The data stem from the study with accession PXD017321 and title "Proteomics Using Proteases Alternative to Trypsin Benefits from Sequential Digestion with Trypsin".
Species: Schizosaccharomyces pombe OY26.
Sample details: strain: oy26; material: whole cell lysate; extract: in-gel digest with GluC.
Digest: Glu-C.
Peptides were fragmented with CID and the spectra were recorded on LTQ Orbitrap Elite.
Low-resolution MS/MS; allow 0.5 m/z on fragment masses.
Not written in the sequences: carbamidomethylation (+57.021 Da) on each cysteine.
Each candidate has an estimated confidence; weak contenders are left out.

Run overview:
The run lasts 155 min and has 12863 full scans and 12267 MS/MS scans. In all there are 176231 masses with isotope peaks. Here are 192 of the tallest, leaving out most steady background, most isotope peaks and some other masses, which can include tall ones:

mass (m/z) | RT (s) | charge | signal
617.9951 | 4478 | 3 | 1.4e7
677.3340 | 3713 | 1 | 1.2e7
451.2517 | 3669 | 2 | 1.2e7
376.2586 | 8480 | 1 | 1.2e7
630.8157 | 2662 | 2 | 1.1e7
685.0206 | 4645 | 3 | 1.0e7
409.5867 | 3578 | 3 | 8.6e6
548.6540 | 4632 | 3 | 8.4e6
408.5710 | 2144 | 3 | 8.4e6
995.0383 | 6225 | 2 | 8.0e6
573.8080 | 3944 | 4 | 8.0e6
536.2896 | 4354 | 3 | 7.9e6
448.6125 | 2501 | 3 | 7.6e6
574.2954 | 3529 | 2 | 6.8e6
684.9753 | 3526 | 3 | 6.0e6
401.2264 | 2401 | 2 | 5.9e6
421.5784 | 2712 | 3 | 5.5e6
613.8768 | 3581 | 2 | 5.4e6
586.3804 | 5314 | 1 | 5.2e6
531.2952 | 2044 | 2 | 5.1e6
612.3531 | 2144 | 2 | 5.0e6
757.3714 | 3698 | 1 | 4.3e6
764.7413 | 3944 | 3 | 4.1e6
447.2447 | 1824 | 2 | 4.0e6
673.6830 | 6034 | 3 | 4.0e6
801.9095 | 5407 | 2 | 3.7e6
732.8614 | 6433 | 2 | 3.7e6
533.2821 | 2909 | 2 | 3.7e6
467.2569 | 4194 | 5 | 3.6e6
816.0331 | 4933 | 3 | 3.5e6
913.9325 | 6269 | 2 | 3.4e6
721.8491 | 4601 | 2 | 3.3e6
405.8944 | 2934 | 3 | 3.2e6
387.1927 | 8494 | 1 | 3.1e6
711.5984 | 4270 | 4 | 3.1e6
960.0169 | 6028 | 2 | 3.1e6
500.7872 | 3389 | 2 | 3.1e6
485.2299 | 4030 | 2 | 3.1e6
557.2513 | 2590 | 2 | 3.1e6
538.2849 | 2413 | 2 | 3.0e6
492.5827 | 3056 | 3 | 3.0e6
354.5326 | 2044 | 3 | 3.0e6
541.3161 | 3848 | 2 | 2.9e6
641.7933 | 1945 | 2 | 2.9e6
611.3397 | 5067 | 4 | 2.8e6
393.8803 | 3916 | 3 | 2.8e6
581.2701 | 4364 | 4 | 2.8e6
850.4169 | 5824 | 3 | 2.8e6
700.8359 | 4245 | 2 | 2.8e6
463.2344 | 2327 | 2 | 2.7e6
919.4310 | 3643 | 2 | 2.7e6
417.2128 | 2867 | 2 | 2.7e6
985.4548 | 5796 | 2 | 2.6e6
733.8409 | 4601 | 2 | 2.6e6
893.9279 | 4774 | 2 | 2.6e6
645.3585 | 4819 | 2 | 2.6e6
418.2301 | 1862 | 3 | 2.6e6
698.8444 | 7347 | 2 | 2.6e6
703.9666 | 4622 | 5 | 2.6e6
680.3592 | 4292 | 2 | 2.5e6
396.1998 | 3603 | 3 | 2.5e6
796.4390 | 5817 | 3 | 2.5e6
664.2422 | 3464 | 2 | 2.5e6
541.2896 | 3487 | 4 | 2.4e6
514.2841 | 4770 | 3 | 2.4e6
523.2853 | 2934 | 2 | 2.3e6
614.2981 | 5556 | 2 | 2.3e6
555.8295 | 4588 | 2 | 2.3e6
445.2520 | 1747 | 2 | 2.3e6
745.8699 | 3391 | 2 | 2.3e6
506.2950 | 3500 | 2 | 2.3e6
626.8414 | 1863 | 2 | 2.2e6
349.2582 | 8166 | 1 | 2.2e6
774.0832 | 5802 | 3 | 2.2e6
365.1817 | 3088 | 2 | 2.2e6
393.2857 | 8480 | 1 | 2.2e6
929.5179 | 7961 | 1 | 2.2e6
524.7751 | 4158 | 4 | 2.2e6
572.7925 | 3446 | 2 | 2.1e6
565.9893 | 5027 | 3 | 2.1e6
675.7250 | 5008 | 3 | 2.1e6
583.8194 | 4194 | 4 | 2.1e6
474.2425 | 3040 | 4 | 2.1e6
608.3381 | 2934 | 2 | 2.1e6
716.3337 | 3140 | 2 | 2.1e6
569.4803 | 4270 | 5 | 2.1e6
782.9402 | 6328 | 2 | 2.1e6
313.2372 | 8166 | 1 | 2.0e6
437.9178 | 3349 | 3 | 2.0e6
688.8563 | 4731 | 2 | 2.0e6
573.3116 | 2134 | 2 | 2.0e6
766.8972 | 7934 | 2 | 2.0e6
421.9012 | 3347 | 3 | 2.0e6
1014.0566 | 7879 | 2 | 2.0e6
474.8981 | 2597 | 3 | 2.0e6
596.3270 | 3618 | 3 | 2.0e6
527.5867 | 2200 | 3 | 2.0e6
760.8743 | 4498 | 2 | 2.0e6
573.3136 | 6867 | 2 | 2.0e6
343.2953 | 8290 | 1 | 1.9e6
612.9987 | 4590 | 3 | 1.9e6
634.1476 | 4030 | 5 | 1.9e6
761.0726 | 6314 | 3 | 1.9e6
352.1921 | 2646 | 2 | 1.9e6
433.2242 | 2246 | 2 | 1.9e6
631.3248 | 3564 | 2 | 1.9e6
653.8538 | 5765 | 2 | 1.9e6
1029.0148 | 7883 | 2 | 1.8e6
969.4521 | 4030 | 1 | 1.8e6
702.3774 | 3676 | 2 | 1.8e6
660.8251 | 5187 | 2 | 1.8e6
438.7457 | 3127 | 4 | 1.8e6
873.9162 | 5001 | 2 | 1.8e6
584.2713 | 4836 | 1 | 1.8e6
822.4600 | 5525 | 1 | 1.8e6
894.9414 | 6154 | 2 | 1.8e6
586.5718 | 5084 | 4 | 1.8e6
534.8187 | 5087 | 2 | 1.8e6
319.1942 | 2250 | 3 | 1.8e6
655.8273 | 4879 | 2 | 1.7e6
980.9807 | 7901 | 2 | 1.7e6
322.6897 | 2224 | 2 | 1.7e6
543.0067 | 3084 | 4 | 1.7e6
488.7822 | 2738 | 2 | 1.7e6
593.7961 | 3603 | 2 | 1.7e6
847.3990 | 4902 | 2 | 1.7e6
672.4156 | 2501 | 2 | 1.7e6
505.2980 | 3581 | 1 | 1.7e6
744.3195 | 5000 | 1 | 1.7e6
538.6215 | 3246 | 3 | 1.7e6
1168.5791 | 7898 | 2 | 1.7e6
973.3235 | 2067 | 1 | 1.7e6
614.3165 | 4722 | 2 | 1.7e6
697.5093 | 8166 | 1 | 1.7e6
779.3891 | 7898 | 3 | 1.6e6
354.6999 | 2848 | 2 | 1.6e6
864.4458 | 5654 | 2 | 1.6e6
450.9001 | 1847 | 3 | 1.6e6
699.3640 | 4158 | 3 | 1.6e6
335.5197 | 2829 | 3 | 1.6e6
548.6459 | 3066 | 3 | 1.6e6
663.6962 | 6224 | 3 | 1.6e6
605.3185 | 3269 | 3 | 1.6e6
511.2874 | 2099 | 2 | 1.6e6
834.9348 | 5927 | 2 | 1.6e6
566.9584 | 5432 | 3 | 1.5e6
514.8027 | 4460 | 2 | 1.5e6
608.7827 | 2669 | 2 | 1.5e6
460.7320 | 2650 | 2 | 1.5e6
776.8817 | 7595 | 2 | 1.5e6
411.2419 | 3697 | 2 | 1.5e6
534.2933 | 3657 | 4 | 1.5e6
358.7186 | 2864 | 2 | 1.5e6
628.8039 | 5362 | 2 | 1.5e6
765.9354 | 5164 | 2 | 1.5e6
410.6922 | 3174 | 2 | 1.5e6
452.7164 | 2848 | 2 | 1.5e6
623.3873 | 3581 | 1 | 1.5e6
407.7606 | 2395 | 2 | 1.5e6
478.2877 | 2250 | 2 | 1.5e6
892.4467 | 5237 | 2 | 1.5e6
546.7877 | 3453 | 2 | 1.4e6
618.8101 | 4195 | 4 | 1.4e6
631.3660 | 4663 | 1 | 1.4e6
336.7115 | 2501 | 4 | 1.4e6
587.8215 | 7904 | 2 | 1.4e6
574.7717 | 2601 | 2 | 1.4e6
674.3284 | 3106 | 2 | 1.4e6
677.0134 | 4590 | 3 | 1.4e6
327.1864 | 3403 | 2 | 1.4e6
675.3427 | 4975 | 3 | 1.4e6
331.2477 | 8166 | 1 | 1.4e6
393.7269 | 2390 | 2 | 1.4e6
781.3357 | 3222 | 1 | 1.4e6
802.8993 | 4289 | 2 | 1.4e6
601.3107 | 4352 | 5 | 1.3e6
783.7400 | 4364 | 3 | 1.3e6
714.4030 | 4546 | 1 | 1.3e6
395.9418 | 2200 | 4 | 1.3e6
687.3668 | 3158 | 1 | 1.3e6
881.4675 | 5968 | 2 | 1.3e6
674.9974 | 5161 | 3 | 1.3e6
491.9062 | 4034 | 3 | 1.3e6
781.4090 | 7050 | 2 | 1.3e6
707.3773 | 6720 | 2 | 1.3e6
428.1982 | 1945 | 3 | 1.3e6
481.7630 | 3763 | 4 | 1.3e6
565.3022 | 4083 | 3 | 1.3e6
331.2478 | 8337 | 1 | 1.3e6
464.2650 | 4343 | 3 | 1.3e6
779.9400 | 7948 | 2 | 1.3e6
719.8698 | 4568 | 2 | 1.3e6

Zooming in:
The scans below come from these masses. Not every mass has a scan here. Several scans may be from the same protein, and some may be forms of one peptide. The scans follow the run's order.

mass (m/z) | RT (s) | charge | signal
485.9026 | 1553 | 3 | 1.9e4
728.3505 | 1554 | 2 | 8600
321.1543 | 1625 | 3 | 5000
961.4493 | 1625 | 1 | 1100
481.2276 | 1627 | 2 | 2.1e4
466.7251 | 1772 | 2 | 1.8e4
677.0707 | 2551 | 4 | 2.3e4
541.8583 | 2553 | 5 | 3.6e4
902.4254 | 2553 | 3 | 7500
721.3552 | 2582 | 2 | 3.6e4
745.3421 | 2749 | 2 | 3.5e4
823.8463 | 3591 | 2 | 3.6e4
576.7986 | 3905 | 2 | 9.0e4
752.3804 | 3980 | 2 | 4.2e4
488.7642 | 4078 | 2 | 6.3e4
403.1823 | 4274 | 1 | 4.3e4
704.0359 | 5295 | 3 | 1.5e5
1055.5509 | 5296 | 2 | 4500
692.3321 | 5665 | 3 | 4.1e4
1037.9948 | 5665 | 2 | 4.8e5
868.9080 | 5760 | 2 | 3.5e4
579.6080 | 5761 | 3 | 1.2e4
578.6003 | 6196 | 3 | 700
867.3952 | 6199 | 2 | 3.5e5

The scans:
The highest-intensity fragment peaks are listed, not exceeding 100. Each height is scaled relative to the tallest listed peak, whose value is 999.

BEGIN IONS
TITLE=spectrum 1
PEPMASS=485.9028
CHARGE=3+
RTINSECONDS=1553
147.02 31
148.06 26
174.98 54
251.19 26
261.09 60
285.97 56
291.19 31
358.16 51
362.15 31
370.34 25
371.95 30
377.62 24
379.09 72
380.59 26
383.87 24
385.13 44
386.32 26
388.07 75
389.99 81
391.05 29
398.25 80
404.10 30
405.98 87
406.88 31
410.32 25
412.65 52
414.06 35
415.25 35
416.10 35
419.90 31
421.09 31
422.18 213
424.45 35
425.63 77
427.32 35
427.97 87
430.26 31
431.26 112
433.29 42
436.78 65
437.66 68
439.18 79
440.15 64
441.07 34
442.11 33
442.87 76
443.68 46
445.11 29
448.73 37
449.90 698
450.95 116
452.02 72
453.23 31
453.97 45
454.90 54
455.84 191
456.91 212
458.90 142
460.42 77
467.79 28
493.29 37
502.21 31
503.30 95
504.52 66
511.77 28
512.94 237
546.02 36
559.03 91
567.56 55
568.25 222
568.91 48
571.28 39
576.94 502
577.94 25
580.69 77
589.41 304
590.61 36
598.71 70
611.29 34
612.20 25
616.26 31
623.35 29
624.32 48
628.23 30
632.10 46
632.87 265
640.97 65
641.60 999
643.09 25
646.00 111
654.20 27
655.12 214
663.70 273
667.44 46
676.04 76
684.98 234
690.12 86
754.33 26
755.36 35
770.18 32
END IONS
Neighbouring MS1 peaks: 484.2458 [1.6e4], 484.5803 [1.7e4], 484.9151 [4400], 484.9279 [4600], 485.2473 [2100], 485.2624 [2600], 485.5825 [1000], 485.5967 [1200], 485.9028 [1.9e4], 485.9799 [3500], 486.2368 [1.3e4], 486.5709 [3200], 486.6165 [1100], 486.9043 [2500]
Peptide matches:
- SSEQNRGGNKHLE (0.99)
Protein: GYF domain-containing protein mpd2 (mpd2, O36025)
Assignments: y2 at 261.09 | y3 at 398.25 | y7 at 754.33 | y8(2+) at 455.84 | y9(2+) at 512.94 | y10(2+) at 576.94 | y11(2+) at 641.60 | y11(3+) at 427.97 | y12(2+) at 684.98 | b2 at 174.98 | b12(2+) at 655.12 | b11-H2O(2+) at 589.41 | b12-H2O(2+) at 646.00 | b9-H2O(2+) or y12(3+) at 456.91

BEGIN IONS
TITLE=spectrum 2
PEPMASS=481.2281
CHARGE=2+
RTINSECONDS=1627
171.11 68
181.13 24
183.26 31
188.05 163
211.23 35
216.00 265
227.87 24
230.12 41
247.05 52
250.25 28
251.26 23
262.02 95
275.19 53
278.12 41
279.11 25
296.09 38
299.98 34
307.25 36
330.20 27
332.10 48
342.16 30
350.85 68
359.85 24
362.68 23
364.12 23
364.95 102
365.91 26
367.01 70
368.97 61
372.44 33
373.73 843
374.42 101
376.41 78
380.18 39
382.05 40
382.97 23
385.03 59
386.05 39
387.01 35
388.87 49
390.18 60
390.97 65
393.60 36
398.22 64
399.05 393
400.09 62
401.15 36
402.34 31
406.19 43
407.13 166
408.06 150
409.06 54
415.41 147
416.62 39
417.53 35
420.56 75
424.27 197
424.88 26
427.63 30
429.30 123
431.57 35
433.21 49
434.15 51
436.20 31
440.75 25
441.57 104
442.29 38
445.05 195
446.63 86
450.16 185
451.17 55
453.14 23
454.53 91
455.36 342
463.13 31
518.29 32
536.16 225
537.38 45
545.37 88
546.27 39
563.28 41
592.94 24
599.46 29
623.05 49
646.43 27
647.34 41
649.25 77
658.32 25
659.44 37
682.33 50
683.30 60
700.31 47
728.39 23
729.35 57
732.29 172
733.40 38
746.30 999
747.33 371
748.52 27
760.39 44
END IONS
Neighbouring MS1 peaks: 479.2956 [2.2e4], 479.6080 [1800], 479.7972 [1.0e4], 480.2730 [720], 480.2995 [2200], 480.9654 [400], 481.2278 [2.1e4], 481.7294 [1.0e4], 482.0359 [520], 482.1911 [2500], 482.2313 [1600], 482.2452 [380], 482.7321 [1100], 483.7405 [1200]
Peptide matches:
- NTPIHHNE (0.99)
Protein: GYF domain-containing protein mpd2 (mpd2, O36025)
Assignments: y2 at 262.02 | y3 at 399.05 | y4 at 536.16 | y5 at 649.25 | y6 at 746.30 | y6(2+) at 373.73 | y7(2+) at 424.27 | b2 at 216.00 | b5 at 563.28 | b6 at 700.31 | b3-NH3 at 296.09 | b6-NH3 at 683.30 | a2 at 188.05 | y3 13C at 400.09 | y6 13C at 747.33

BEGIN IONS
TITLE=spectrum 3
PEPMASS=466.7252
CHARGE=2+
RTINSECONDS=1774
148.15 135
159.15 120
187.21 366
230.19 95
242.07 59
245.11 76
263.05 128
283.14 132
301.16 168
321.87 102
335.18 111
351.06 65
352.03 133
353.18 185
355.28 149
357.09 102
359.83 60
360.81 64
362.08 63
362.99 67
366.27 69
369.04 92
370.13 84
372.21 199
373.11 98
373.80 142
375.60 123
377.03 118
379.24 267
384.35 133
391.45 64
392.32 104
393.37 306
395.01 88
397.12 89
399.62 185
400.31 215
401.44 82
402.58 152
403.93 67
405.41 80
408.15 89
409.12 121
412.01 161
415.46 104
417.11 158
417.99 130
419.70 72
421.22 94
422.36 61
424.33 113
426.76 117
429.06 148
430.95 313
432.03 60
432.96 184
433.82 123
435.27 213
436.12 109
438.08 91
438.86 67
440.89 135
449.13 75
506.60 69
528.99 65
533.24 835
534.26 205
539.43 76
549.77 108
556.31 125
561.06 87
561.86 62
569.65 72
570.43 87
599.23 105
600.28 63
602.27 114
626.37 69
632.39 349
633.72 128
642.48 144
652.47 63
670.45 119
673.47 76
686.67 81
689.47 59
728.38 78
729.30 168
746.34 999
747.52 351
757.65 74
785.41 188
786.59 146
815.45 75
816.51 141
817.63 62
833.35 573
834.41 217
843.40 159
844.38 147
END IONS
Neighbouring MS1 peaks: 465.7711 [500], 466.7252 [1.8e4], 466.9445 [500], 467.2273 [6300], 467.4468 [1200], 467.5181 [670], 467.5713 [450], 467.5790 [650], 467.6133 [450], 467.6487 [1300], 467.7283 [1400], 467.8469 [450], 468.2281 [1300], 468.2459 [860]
Peptide matches:
- VSNVRNDE (0.99)
Protein: GYF domain-containing protein mpd2 (mpd2, O36025)
Assignments: y1 at 148.15 | y2 at 263.05 | y3 at 377.03 | y4 at 533.24 | y5 at 632.39 | y6 at 746.34 | y6(2+) at 373.80 | y7 at 833.35 | b2 at 187.21 | b3 at 301.16 | b4 at 400.31 | b5 at 556.31 | b6 at 670.45 | b7 at 785.41 | b7(2+) at 393.37 | y2-H2O at 245.11 | y6-H2O at 728.38 | y6-NH3 at 729.30 | y7-H2O at 815.45 | b3-H2O at 283.14 | b6-H2O at 652.47 | a2 at 159.15 | b4 13C at 401.44 | y4 13C at 534.26 | y6 13C at 747.52 | y7 13C at 834.41

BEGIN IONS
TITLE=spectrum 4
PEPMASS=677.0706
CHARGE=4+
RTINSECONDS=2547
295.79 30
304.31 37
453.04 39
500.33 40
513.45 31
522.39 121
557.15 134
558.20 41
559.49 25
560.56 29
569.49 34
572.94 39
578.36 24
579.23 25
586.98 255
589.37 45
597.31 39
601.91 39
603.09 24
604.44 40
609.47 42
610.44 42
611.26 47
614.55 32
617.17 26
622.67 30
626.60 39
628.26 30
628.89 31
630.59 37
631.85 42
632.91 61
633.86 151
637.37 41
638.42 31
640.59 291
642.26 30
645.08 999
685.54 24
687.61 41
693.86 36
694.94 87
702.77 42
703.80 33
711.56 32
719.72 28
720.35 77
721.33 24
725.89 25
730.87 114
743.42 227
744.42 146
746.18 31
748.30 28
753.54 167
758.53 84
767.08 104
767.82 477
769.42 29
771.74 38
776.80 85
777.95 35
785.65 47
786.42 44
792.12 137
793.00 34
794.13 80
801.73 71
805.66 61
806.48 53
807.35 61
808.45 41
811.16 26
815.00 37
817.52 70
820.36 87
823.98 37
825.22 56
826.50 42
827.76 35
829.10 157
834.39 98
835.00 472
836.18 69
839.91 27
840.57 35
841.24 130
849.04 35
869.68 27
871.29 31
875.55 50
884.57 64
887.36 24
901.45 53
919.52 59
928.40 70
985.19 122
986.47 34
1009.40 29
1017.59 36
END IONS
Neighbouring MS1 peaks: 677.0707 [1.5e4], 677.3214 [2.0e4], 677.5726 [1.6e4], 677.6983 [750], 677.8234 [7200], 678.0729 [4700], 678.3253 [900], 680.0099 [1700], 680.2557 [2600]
Peptide matches:
- SVSSRGSSRSQTPSEFSSNYGGRRE (0.99)
Protein: ATP-dependent RNA helicase ded1 (ded1, O13370)
Assignments: y10(2+) at 586.98 | y12(2+) at 694.94 | y13(2+) at 743.42 | y14(2+) at 794.13 | b8 at 748.30 | b15(2+) at 767.82 | b16(2+) at 841.24 | b19(2+) at 985.19 | b15-H2O(2+) at 758.53 | b6-NH3 or y5-NH3 at 557.15

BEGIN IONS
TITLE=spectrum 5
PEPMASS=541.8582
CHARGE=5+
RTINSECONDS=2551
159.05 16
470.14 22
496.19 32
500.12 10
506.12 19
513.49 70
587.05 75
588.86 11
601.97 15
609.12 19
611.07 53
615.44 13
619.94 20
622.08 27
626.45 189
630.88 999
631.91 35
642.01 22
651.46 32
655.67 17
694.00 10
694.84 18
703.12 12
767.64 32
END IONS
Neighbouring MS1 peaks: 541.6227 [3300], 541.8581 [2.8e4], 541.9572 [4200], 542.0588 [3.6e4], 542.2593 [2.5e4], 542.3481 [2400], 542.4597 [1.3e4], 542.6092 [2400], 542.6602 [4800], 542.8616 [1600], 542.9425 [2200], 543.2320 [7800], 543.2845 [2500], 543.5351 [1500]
Peptide matches:
- SVSSRGSSRSQTPSEFSSNYGGRRE (0.90)
Protein: ATP-dependent RNA helicase ded1 (ded1, O13370)
Assignments: y9(2+) at 513.49 | y10(2+) at 587.05 | b12(2+) at 611.07 | b15(2+) at 767.64

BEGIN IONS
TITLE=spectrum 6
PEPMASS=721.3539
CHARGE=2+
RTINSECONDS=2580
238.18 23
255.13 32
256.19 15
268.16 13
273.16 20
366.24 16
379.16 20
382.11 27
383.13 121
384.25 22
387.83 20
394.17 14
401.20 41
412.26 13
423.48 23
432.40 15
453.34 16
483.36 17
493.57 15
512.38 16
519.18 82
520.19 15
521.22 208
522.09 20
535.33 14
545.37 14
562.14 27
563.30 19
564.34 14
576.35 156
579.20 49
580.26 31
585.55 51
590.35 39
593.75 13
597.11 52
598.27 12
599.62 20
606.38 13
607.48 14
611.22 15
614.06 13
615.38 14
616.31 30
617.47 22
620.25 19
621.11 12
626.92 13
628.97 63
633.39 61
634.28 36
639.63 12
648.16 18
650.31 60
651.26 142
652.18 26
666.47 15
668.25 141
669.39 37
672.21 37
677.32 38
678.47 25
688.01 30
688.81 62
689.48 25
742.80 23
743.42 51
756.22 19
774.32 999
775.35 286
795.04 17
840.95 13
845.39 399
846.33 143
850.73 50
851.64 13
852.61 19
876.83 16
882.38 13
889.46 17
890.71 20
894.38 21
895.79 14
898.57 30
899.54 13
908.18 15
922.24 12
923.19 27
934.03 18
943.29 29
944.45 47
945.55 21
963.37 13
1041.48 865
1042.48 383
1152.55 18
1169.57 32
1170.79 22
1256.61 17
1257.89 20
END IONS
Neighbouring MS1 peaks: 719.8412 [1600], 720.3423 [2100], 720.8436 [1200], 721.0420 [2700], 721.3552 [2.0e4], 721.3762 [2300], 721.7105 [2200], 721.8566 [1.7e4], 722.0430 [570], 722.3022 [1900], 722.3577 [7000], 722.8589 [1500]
Peptide matches:
- NASQPVAPSASQRE (0.99)
Protein: GYF domain-containing protein mpd2 (mpd2, O36025)
Assignments: y4 at 519.18 | y5 at 590.35 | y6 at 677.32 | y7 at 774.32 | y8 at 845.39 | y9 at 944.45 | y10 at 1041.48 | y10(2+) at 521.22 | y11 at 1169.57 | y12(2+) at 628.97 | b3 at 273.16 | b4 at 401.20 | b7 at 668.25 | y11-H2O(2+) at 576.35 | b3-H2O at 255.13 | b4-H2O at 383.13 | b6-H2O at 579.20 | b7-H2O at 650.31 | b7-NH3 at 651.26 | y4 13C at 520.19 | b7-NH3 13C at 652.18 | b7 13C at 669.39 | y7 13C at 775.35 | y8 13C at 846.33 | y9 13C at 945.55 | y10 13C at 1042.48

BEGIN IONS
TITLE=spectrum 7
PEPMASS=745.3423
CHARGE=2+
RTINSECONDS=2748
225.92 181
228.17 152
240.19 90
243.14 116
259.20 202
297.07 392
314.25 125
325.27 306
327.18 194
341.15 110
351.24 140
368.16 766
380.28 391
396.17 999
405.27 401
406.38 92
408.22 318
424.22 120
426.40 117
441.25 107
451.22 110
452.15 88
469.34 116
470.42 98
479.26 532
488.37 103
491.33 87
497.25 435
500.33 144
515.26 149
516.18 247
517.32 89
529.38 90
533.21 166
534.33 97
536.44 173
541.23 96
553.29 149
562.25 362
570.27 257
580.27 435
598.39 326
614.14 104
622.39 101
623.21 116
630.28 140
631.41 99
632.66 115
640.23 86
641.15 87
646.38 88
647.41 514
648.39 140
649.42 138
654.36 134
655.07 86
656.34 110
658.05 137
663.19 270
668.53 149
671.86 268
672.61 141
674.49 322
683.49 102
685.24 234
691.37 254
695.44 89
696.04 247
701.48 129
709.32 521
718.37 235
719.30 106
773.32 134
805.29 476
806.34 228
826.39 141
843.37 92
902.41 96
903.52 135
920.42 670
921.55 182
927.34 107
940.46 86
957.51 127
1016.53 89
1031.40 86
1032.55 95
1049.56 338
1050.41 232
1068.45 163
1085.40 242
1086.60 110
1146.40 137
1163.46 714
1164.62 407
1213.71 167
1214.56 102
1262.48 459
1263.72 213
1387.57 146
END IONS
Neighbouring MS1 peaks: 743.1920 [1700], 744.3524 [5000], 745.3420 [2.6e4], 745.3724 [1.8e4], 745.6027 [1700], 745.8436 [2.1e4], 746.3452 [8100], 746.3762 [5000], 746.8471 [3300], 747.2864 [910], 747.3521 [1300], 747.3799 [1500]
Peptide matches:
- LNVNEDSANQKEE (0.99)
Protein: GYF domain-containing protein mpd2 (mpd2, O36025)
Assignments: y3 at 405.27 | y4 at 533.21 | y5 at 647.41 | y6 at 718.37 | y7 at 805.29 | y8 at 920.42 | y9 at 1049.56 | y10 at 1163.46 | y11 at 1262.48 | b2 at 228.17 | b3 at 327.18 | b4 at 441.25 | b5 at 570.27 | b6 at 685.24 | b8 at 843.37 | b9 at 957.51 | b10 at 1085.40 | b11 at 1213.71 | y4-H2O at 515.26 | y5-NH3 at 630.28 | y8-H2O at 902.41 | b4-NH3 at 424.22 | b5-NH3 at 553.29 | b8-NH3 at 826.39 | b9-NH3 at 940.46 | b10-NH3 at 1068.45 | y3 13C at 406.38 | y5 13C at 648.39 | y6 13C at 719.30 | y7 13C at 806.34 | y8 13C at 921.55 | y9 13C at 1050.41 | b10 13C at 1086.60 | y10 13C at 1164.62 | b11 13C at 1214.56

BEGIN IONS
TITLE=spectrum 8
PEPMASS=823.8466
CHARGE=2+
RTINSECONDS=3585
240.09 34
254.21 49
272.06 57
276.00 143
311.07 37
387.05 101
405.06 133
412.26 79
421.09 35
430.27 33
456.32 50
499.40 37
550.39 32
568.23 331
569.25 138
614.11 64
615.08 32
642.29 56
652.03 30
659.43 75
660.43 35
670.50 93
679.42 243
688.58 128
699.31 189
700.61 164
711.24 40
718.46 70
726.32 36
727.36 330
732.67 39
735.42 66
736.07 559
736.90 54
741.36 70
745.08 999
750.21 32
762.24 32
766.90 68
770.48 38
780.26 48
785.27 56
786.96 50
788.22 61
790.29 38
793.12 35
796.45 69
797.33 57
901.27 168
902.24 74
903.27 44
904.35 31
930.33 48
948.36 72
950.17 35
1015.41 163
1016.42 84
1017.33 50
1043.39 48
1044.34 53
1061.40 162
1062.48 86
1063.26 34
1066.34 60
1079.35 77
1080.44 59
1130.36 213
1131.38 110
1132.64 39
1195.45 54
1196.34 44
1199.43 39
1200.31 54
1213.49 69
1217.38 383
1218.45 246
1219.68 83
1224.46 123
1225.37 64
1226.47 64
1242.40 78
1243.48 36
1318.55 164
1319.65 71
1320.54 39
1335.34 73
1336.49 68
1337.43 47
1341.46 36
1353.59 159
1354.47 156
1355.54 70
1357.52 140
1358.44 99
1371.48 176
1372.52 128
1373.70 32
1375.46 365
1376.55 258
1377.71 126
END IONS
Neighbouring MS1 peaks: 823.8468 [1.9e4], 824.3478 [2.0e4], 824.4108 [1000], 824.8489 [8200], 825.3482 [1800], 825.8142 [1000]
Peptide matches:
- SALGTSDNSDMYEKE (0.99)
Protein: GYF domain-containing protein mpd2 (mpd2, O36025)
Assignments: y2 at 276.00 | y3 at 405.06 | y4 at 568.23 | y5 at 699.31 | y7 at 901.27 | y8 at 1015.41 | y9 at 1130.36 | y10 at 1217.38 | y11 at 1318.55 | y12 at 1375.46 | y13(2+) at 745.08 | y14(2+) at 780.26 | b3 at 272.06 | b5 at 430.27 | b10 at 948.36 | b11 at 1079.35 | b12 at 1242.40 | b13 at 1371.48 | y3-H2O at 387.05 | y10-H2O at 1199.43 | y12-H2O at 1357.52 | y12-H2O(2+) at 679.42 | b4-H2O at 311.07 | b10-H2O at 930.33 | b11-H2O at 1061.40 | b12-H2O at 1224.46 | y4 13C at 569.25 | y7 13C at 902.24 | y8 13C at 1016.42 | b11-H2O 13C at 1062.48 | b11 13C at 1080.44 | y9 13C at 1131.38 | y10 13C at 1218.45 | b12 13C at 1243.48 | y11 13C at 1319.65 | b13 13C at 1372.52 | y12 13C at 1376.55

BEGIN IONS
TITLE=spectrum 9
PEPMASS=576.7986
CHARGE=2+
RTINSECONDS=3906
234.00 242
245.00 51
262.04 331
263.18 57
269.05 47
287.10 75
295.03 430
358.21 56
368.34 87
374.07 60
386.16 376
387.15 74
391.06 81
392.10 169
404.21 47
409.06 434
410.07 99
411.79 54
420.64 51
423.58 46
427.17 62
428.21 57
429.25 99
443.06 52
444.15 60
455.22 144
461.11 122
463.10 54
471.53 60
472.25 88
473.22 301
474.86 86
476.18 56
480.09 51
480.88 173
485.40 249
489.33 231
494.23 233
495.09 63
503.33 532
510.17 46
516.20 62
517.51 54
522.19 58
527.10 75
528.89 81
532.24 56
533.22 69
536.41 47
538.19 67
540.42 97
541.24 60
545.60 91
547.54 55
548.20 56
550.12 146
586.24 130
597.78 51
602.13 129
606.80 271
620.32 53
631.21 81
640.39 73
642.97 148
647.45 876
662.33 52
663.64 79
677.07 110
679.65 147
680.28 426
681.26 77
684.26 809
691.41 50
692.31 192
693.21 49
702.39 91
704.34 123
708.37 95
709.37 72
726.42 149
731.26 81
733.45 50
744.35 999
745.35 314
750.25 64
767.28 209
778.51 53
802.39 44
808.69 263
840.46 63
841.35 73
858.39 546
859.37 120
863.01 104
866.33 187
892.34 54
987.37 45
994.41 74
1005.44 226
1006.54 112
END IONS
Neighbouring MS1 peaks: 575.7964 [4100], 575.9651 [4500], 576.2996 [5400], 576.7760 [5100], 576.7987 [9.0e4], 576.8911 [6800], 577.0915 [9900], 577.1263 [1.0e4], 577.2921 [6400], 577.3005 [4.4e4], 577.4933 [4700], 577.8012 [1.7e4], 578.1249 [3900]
Peptide matches:
- GTKVSTGINFE (0.99)
Protein: ATP-dependent RNA helicase ded1 (ded1, O13370)
Assignments: y2 at 295.03 | y3 at 409.06 | y4 at 522.19 | y6 at 680.28 | y7 at 767.28 | y8 at 866.33 | y9 at 994.41 | b3 at 287.10 | b4 at 386.16 | b5 at 473.22 | b7 at 631.21 | b8 at 744.35 | b9 at 858.39 | b10 at 1005.44 | b10(2+) at 503.33 | y3-H2O at 391.06 | y3-NH3 at 392.10 | y6-H2O at 662.33 | y7-NH3 at 750.25 | b3-H2O at 269.05 | b5-H2O at 455.22 | b8-H2O at 726.42 | b9-H2O at 840.46 | b9-NH3 at 841.35 | b10-H2O at 987.37 | a4 at 358.21 | b4 13C at 387.15 | y3 13C at 410.07 | y6 13C at 681.26 | b8 13C at 745.35 | b9 13C at 859.37 | b10 13C at 1006.54

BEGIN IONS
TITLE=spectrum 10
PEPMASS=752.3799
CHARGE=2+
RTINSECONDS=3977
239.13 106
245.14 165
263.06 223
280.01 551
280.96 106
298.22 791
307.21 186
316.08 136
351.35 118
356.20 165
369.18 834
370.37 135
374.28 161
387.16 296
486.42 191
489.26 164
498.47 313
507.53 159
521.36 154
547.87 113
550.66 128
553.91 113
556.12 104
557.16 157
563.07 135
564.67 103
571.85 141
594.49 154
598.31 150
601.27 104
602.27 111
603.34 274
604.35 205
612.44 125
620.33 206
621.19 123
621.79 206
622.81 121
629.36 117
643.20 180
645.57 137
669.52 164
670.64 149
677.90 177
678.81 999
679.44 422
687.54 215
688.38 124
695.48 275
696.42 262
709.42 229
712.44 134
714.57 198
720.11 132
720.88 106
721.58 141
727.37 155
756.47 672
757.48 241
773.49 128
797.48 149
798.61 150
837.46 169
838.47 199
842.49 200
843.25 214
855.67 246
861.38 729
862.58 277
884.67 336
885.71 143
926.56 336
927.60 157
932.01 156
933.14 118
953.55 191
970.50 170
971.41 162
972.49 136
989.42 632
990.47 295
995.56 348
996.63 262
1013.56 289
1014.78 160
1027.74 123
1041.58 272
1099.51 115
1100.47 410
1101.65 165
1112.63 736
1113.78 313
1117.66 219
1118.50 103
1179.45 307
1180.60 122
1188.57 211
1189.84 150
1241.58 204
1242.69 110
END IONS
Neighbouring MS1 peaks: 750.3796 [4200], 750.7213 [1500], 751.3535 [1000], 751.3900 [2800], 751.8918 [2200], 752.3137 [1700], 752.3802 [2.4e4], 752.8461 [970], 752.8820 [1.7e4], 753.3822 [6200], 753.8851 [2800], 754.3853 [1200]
Peptide matches:
- (ac)-ATTAQKIKEVEDE (0.99)
Protein: Uncharacterized GTP-binding protein C9.07c (SPAC9.07c, Q9UT21)
Assignments: y2 at 263.06 | y5 at 620.33 | y7 at 861.38 | y8 at 989.42 | y9 at 1117.66 | y10 at 1188.57 | b3 at 316.08 | b4 at 387.16 | b7 at 756.47 | b8 at 884.67 | b9 at 1013.56 | b10 at 1112.63 | b11 at 1241.58 | b12(2+) at 678.81 | y5-H2O at 602.27 | y9-H2O at 1099.51 | b3-H2O at 298.22 | b4-H2O at 369.18 | b9-H2O at 995.56 | b4-H2O 13C at 370.37 | b7 13C at 757.48 | b8 13C at 885.71 | y8 13C at 990.47 | b9-H2O 13C at 996.63 | b10 13C at 1113.78 | y9 13C at 1118.50 | b11 13C at 1242.69

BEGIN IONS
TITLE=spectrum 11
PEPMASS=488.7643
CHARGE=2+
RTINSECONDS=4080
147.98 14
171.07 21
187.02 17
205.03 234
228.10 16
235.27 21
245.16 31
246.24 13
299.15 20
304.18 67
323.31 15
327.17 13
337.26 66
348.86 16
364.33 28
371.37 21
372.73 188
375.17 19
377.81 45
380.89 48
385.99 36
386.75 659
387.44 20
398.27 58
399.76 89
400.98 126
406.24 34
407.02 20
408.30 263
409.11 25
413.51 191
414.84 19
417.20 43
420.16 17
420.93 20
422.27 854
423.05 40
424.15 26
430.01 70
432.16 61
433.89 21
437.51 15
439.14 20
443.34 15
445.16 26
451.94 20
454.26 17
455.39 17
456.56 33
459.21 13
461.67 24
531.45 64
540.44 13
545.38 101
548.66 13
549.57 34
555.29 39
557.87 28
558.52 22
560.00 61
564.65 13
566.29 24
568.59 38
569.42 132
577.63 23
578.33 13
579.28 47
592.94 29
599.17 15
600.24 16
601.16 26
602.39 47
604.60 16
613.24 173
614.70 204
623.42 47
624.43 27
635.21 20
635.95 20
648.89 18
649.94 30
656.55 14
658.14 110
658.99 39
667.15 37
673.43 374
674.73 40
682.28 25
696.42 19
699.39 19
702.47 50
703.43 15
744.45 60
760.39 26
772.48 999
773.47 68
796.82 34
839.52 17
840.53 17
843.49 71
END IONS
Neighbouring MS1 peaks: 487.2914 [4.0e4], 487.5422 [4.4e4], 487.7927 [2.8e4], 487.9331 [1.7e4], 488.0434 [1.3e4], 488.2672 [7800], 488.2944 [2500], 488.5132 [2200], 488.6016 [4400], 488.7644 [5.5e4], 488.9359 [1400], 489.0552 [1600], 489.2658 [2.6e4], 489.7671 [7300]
Peptide matches:
- RQLFGAVAD (0.99)
Protein: ATP-dependent RNA helicase ded1 (ded1, O13370)
Assignments: y2 at 205.03 | y3 at 304.18 | y5 at 432.16 | y6 at 579.28 | b3 at 398.27 | b4 at 545.38 | b5 at 602.39 | b6 at 673.43 | b7 at 772.48 | b7(2+) at 386.75 | b8 at 843.49 | b8(2+) at 422.27 | b7 13C at 773.47

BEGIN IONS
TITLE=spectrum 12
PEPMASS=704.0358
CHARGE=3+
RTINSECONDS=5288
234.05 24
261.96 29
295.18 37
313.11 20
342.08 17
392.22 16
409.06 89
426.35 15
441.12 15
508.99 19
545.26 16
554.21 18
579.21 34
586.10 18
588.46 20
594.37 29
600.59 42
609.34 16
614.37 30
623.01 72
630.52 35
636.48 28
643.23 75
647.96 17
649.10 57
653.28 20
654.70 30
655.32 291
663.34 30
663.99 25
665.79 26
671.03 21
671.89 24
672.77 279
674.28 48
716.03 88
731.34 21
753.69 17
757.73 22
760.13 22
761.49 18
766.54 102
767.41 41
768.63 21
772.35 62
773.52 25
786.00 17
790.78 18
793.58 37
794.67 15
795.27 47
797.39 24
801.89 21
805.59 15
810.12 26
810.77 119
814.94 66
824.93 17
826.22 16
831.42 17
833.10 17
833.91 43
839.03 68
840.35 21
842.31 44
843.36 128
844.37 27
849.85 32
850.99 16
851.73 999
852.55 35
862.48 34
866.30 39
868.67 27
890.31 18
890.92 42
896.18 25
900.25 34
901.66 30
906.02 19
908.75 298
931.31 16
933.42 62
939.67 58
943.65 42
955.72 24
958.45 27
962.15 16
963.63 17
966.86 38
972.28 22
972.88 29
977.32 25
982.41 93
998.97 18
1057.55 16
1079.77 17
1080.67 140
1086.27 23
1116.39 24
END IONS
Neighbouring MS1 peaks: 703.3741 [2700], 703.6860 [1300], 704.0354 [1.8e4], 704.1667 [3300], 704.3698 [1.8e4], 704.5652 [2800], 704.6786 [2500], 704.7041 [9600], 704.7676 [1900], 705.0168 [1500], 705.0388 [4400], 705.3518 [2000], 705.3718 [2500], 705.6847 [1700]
Relative to scan 9, this peptide measures about 957.50 Da heavier. The peaks in common include scan 9's y2, y3 and y8. Shifted by that mass, divided by the ion's charge: scan 9's b10(2+) to 982.41 (b19(2+) here).
Peptide matches:
- RQLFGAVADGTKVSTGINFE (0.99)
Protein: ATP-dependent RNA helicase ded1 (ded1, O13370)
Assignments: y2 at 295.18 | y3 at 409.06 | y5 at 579.21 | y8 at 866.30 | b7 at 772.35 | b8 at 843.36 | b9 at 958.45 | b11 at 1116.39 | b13(2+) at 672.77 | b14(2+) at 716.03 | b15(2+) at 766.54 | b17(2+) at 851.73 | b18(2+) at 908.75 | b19(2+) at 982.41 | b6-H2O or b19(3+) at 655.32 | b7 13C at 773.52 | b8 13C at 844.37

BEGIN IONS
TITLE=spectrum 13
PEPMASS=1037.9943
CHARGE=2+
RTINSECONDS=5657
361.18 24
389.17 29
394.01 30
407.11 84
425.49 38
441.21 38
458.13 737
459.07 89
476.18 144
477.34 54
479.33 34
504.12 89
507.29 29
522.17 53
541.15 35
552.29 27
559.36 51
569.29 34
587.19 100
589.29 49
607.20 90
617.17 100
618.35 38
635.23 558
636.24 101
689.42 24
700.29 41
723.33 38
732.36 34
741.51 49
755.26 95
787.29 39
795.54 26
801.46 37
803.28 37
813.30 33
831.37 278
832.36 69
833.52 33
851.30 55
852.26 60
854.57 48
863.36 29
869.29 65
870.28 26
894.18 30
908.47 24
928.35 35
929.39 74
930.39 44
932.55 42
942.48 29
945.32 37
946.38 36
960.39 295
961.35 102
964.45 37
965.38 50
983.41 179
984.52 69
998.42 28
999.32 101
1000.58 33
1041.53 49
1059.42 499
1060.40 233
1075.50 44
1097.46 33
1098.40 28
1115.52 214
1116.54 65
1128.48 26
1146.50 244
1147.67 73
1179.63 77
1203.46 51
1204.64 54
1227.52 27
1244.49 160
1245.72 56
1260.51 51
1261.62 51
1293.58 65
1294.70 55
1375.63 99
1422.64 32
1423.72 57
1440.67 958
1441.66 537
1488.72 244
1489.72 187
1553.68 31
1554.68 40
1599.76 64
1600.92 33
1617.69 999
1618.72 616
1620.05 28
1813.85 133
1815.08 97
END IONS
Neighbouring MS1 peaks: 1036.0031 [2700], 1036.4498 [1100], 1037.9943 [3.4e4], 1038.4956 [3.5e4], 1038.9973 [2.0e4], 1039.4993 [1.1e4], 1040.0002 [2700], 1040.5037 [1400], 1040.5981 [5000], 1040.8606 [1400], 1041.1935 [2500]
Peptide matches:
- KYDDIPVEVSGGDIEPVNE (0.99)
Protein: ATP-dependent RNA helicase ded1 (ded1, O13370)
Assignments: y3 at 361.18 | y4 at 458.13 | y5 at 587.19 | y6 at 700.29 | y9 at 929.39 | y11 at 1115.52 | y12 at 1244.49 | y14 at 1440.67 | y15 at 1553.68 | b3 at 407.11 | b4 at 522.17 | b5 at 635.23 | b6 at 732.36 | b7 at 831.37 | b8 at 960.39 | b9 at 1059.42 | b10 at 1146.50 | b11 at 1203.46 | b12 at 1260.51 | b13 at 1375.63 | b14 at 1488.72 | b15 at 1617.69 | b17 at 1813.85 | y4-NH3 at 441.21 | y5-H2O at 569.29 | y10-H2O at 998.42 | y10-NH3 at 999.32 | y11-H2O at 1097.46 | y12-NH3 at 1227.52 | y14-H2O at 1422.64 | b3-H2O at 389.17 | b4-H2O at 504.12 | b5-H2O at 617.17 | b7-H2O at 813.30 | b8-H2O at 942.48 | b9-H2O at 1041.53 | b10-H2O at 1128.48 | b15-H2O at 1599.76 | a5 at 607.20 | a7 at 803.28 | y4 13C at 459.07 | b5 13C at 636.24 | b7 13C at 832.36 | y9 13C at 930.39 | b8 13C at 961.35 | b9 13C at 1060.40 | y11 13C at 1116.54 | b10 13C at 1147.67 | y14 13C at 1441.66 | b14 13C at 1489.72 | b15-H2O 13C at 1600.92 | b15 13C at 1618.72

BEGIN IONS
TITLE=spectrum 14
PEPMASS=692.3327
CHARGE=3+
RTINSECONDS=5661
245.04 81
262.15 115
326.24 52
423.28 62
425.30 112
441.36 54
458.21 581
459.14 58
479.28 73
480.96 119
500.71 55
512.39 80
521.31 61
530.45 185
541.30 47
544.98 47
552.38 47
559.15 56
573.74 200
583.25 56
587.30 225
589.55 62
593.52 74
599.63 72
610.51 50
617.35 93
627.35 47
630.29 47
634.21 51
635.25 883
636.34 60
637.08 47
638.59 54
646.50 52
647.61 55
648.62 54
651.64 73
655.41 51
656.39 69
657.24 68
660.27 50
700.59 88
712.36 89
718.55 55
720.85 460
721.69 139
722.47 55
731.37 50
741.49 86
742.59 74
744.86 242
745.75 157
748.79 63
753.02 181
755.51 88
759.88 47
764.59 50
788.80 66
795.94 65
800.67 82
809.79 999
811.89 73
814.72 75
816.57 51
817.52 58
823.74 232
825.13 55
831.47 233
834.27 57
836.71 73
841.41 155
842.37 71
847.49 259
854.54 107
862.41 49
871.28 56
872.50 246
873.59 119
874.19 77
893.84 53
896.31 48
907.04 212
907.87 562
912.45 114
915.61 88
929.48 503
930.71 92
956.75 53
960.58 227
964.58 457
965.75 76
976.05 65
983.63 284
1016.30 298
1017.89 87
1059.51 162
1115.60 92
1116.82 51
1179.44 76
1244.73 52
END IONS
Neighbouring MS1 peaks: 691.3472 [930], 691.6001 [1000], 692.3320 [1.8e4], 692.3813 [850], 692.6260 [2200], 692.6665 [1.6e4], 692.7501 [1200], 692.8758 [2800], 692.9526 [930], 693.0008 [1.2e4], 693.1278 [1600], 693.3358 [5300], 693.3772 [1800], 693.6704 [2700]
The same neutral mass as scan 13, at another charge and at about the same time. Recurring here: scan 13's b8, b9, y4, y5, y6, y9, y11 and y12.
Peptide matches:
- KYDDIPVEVSGGDIEPVNE (0.99)
Protein: ATP-dependent RNA helicase ded1 (ded1, O13370)
Assignments: y2 at 262.15 | y4 at 458.21 | y5 at 587.30 | y6 at 700.59 | y8 at 872.50 | y9 at 929.48 | y10 at 1016.30 | y11 at 1115.60 | y12 at 1244.73 | b5 at 635.25 | b7 at 831.47 | b8 at 960.58 | b8(2+) at 480.96 | b9 at 1059.51 | b9(2+) at 530.45 | b10(2+) at 573.74 | b14(2+) at 744.86 | b15(2+) at 809.79 | b17(2+) at 907.87 | b18(2+) at 964.58 | y2-NH3 at 245.04 | y9-NH3 at 912.45 | b5-H2O at 617.35 | b15-H2O(2+) at 800.67 | y4 13C at 459.14 | b5 13C at 636.34 | y8 13C at 873.59

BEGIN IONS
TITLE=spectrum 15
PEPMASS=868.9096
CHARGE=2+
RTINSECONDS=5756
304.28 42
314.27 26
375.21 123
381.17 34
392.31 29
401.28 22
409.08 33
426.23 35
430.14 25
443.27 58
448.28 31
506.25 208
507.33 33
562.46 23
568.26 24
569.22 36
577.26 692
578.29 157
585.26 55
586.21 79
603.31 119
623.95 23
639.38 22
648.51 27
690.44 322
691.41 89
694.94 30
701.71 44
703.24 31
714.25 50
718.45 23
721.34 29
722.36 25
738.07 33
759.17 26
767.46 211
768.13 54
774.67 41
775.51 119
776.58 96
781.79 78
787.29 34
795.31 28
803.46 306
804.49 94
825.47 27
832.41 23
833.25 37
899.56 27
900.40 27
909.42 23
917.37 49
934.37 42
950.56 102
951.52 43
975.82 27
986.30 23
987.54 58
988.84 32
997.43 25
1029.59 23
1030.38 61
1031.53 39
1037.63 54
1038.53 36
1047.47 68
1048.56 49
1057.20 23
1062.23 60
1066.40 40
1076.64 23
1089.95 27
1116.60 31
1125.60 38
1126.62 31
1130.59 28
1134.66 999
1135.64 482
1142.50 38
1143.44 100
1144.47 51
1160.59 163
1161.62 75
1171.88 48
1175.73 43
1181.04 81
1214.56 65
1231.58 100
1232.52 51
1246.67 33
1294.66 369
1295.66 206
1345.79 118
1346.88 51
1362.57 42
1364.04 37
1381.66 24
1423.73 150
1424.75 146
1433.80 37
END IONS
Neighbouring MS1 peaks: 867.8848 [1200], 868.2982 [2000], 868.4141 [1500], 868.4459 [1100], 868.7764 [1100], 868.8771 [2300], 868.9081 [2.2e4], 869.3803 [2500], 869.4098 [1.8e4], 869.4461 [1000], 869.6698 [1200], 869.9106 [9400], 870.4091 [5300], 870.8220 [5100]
Peptide matches:
- ANQECPSFLIAMARE (0.99)
Protein: ATP-dependent RNA helicase ded1 (ded1, O13370)
Assignments: y2 at 304.28 | y3 at 375.21 | y4 at 506.25 | y5 at 577.26 | y6 at 690.44 | y7 at 803.46 | y8 at 950.56 | y9 at 1037.63 | y10 at 1134.66 | y11 at 1294.66 | y12 at 1423.73 | b3 at 314.27 | b4 at 443.27 | b5 at 603.31 | b7 at 787.29 | b8 at 934.37 | b9 at 1047.47 | b10 at 1160.59 | b11 at 1231.58 | b12 at 1362.57 | b13 at 1433.80 | y10-H2O at 1116.60 | y13-H2O(2+) at 767.46 | b4-NH3 at 426.23 | b5-H2O at 585.26 | b5-NH3 at 586.21 | b8-NH3 at 917.37 | b9-NH3 at 1030.38 | b10-H2O at 1142.50 | b11-NH3 at 1214.56 | y4 13C at 507.33 | y5 13C at 578.29 | y6 13C at 691.41 | y7 13C at 804.49 | y8 13C at 951.52 | b9-NH3 13C at 1031.53 | y9 13C at 1038.53 | b9 13C at 1048.56 | y10 13C at 1135.64 | b10 13C at 1161.62 | b11 13C at 1232.52 | y11 13C at 1295.66 | y12 13C at 1424.75

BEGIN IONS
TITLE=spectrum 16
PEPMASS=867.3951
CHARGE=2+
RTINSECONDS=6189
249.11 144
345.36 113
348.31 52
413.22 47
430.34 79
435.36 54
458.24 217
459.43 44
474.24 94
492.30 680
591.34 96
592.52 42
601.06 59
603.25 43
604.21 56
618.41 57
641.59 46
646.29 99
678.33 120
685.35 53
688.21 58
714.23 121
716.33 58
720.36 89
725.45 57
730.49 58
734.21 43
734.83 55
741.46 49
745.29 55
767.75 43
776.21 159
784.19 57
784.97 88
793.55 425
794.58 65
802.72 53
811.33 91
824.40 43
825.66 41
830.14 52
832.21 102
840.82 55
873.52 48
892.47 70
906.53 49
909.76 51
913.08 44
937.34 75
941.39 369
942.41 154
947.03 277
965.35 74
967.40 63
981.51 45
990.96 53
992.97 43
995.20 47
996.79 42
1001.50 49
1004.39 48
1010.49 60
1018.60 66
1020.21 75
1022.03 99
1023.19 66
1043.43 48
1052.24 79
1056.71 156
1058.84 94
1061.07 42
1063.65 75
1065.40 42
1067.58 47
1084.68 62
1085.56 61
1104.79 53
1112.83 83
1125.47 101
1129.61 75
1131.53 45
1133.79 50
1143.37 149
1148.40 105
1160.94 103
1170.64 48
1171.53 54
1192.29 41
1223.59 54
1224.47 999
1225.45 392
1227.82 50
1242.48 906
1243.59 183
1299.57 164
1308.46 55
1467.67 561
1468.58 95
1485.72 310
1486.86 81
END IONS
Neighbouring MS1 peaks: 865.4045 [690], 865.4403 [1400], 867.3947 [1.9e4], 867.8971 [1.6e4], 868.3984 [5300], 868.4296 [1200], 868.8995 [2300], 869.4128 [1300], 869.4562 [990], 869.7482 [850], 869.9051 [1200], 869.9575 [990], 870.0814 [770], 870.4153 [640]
Peptide matches:
- (ac)-SDNVQQQVDSVGSVTE (0.99)
Protein: ATP-dependent RNA helicase ded1 (ded1, O13370)
Assignments: y2 at 249.11 | y3 at 348.31 | y4 at 435.36 | y5 at 492.30 | y6 at 591.34 | y7 at 678.33 | y8 at 793.55 | y9 at 892.47 | y11 at 1148.40 | b4 at 458.24 | b6 at 714.23 | b8 at 941.39 | b10 at 1143.37 | b11 at 1242.48 | b12 at 1299.57 | b14 at 1485.72 | y5-H2O at 474.24 | y11-NH3 at 1131.53 | b7-H2O at 824.40 | b10-H2O at 1125.47 | b11-H2O at 1224.47 | b14-H2O at 1467.67 | a4 at 430.34 | b4 13C at 459.43 | y6 13C at 592.52 | y8 13C at 794.58 | b8 13C at 942.41 | b11-H2O 13C at 1225.45 | b11 13C at 1243.59 | b14-H2O 13C at 1468.58 | b14 13C at 1486.86

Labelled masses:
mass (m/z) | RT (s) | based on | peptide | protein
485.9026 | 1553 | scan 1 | SSEQNRGGNKHLE | mpd2
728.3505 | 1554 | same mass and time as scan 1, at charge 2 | SSEQNRGGNKHLE | mpd2
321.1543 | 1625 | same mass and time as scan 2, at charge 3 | NTPIHHNE | mpd2
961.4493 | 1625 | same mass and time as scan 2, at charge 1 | NTPIHHNE | mpd2
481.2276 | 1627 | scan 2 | NTPIHHNE | mpd2
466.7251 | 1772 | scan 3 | VSNVRNDE | mpd2
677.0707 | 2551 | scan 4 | SVSSRGSSRSQTPSEFSSNYGGRRE | ded1
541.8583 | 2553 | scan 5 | SVSSRGSSRSQTPSEFSSNYGGRRE | ded1
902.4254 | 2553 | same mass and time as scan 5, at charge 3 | SVSSRGSSRSQTPSEFSSNYGGRRE | ded1
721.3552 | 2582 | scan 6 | NASQPVAPSASQRE | mpd2
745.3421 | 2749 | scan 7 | LNVNEDSANQKEE | mpd2
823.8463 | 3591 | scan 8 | SALGTSDNSDMYEKE | mpd2
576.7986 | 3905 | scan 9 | GTKVSTGINFE | ded1
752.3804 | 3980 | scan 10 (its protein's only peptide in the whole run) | (ac)-ATTAQKIKEVEDE | SPAC9.07c (rests on one peptide)
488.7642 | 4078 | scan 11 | RQLFGAVAD | ded1
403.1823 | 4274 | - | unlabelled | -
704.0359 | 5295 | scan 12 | RQLFGAVADGTKVSTGINFE | ded1
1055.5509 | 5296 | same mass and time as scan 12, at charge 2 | RQLFGAVADGTKVSTGINFE | ded1
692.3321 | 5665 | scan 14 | KYDDIPVEVSGGDIEPVNE | ded1
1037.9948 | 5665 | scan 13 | KYDDIPVEVSGGDIEPVNE | ded1
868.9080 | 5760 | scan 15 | ANQECPSFLIAMARE | ded1
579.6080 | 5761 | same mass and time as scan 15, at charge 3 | ANQECPSFLIAMARE | ded1
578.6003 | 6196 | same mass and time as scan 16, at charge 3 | (ac)-SDNVQQQVDSVGSVTE | ded1
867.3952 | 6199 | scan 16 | (ac)-SDNVQQQVDSVGSVTE | ded1

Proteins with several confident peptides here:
- Scans 1, 2, 3, 6, 7 and 8: 6 peptides of GYF domain-containing protein mpd2 (mpd2, O36025). These scans cover residues 338-351, 477-489, 497-504 and 526-561 of its 992 residues.
- Scans 4, 5, 9, 11, 12, 13, 14, 15 and 16: 7 peptides of ATP-dependent RNA helicase ded1 (ded1, O13370). These scans cover residues 2-17, 52-76, 132-170 and 552-566 of its 636 residues.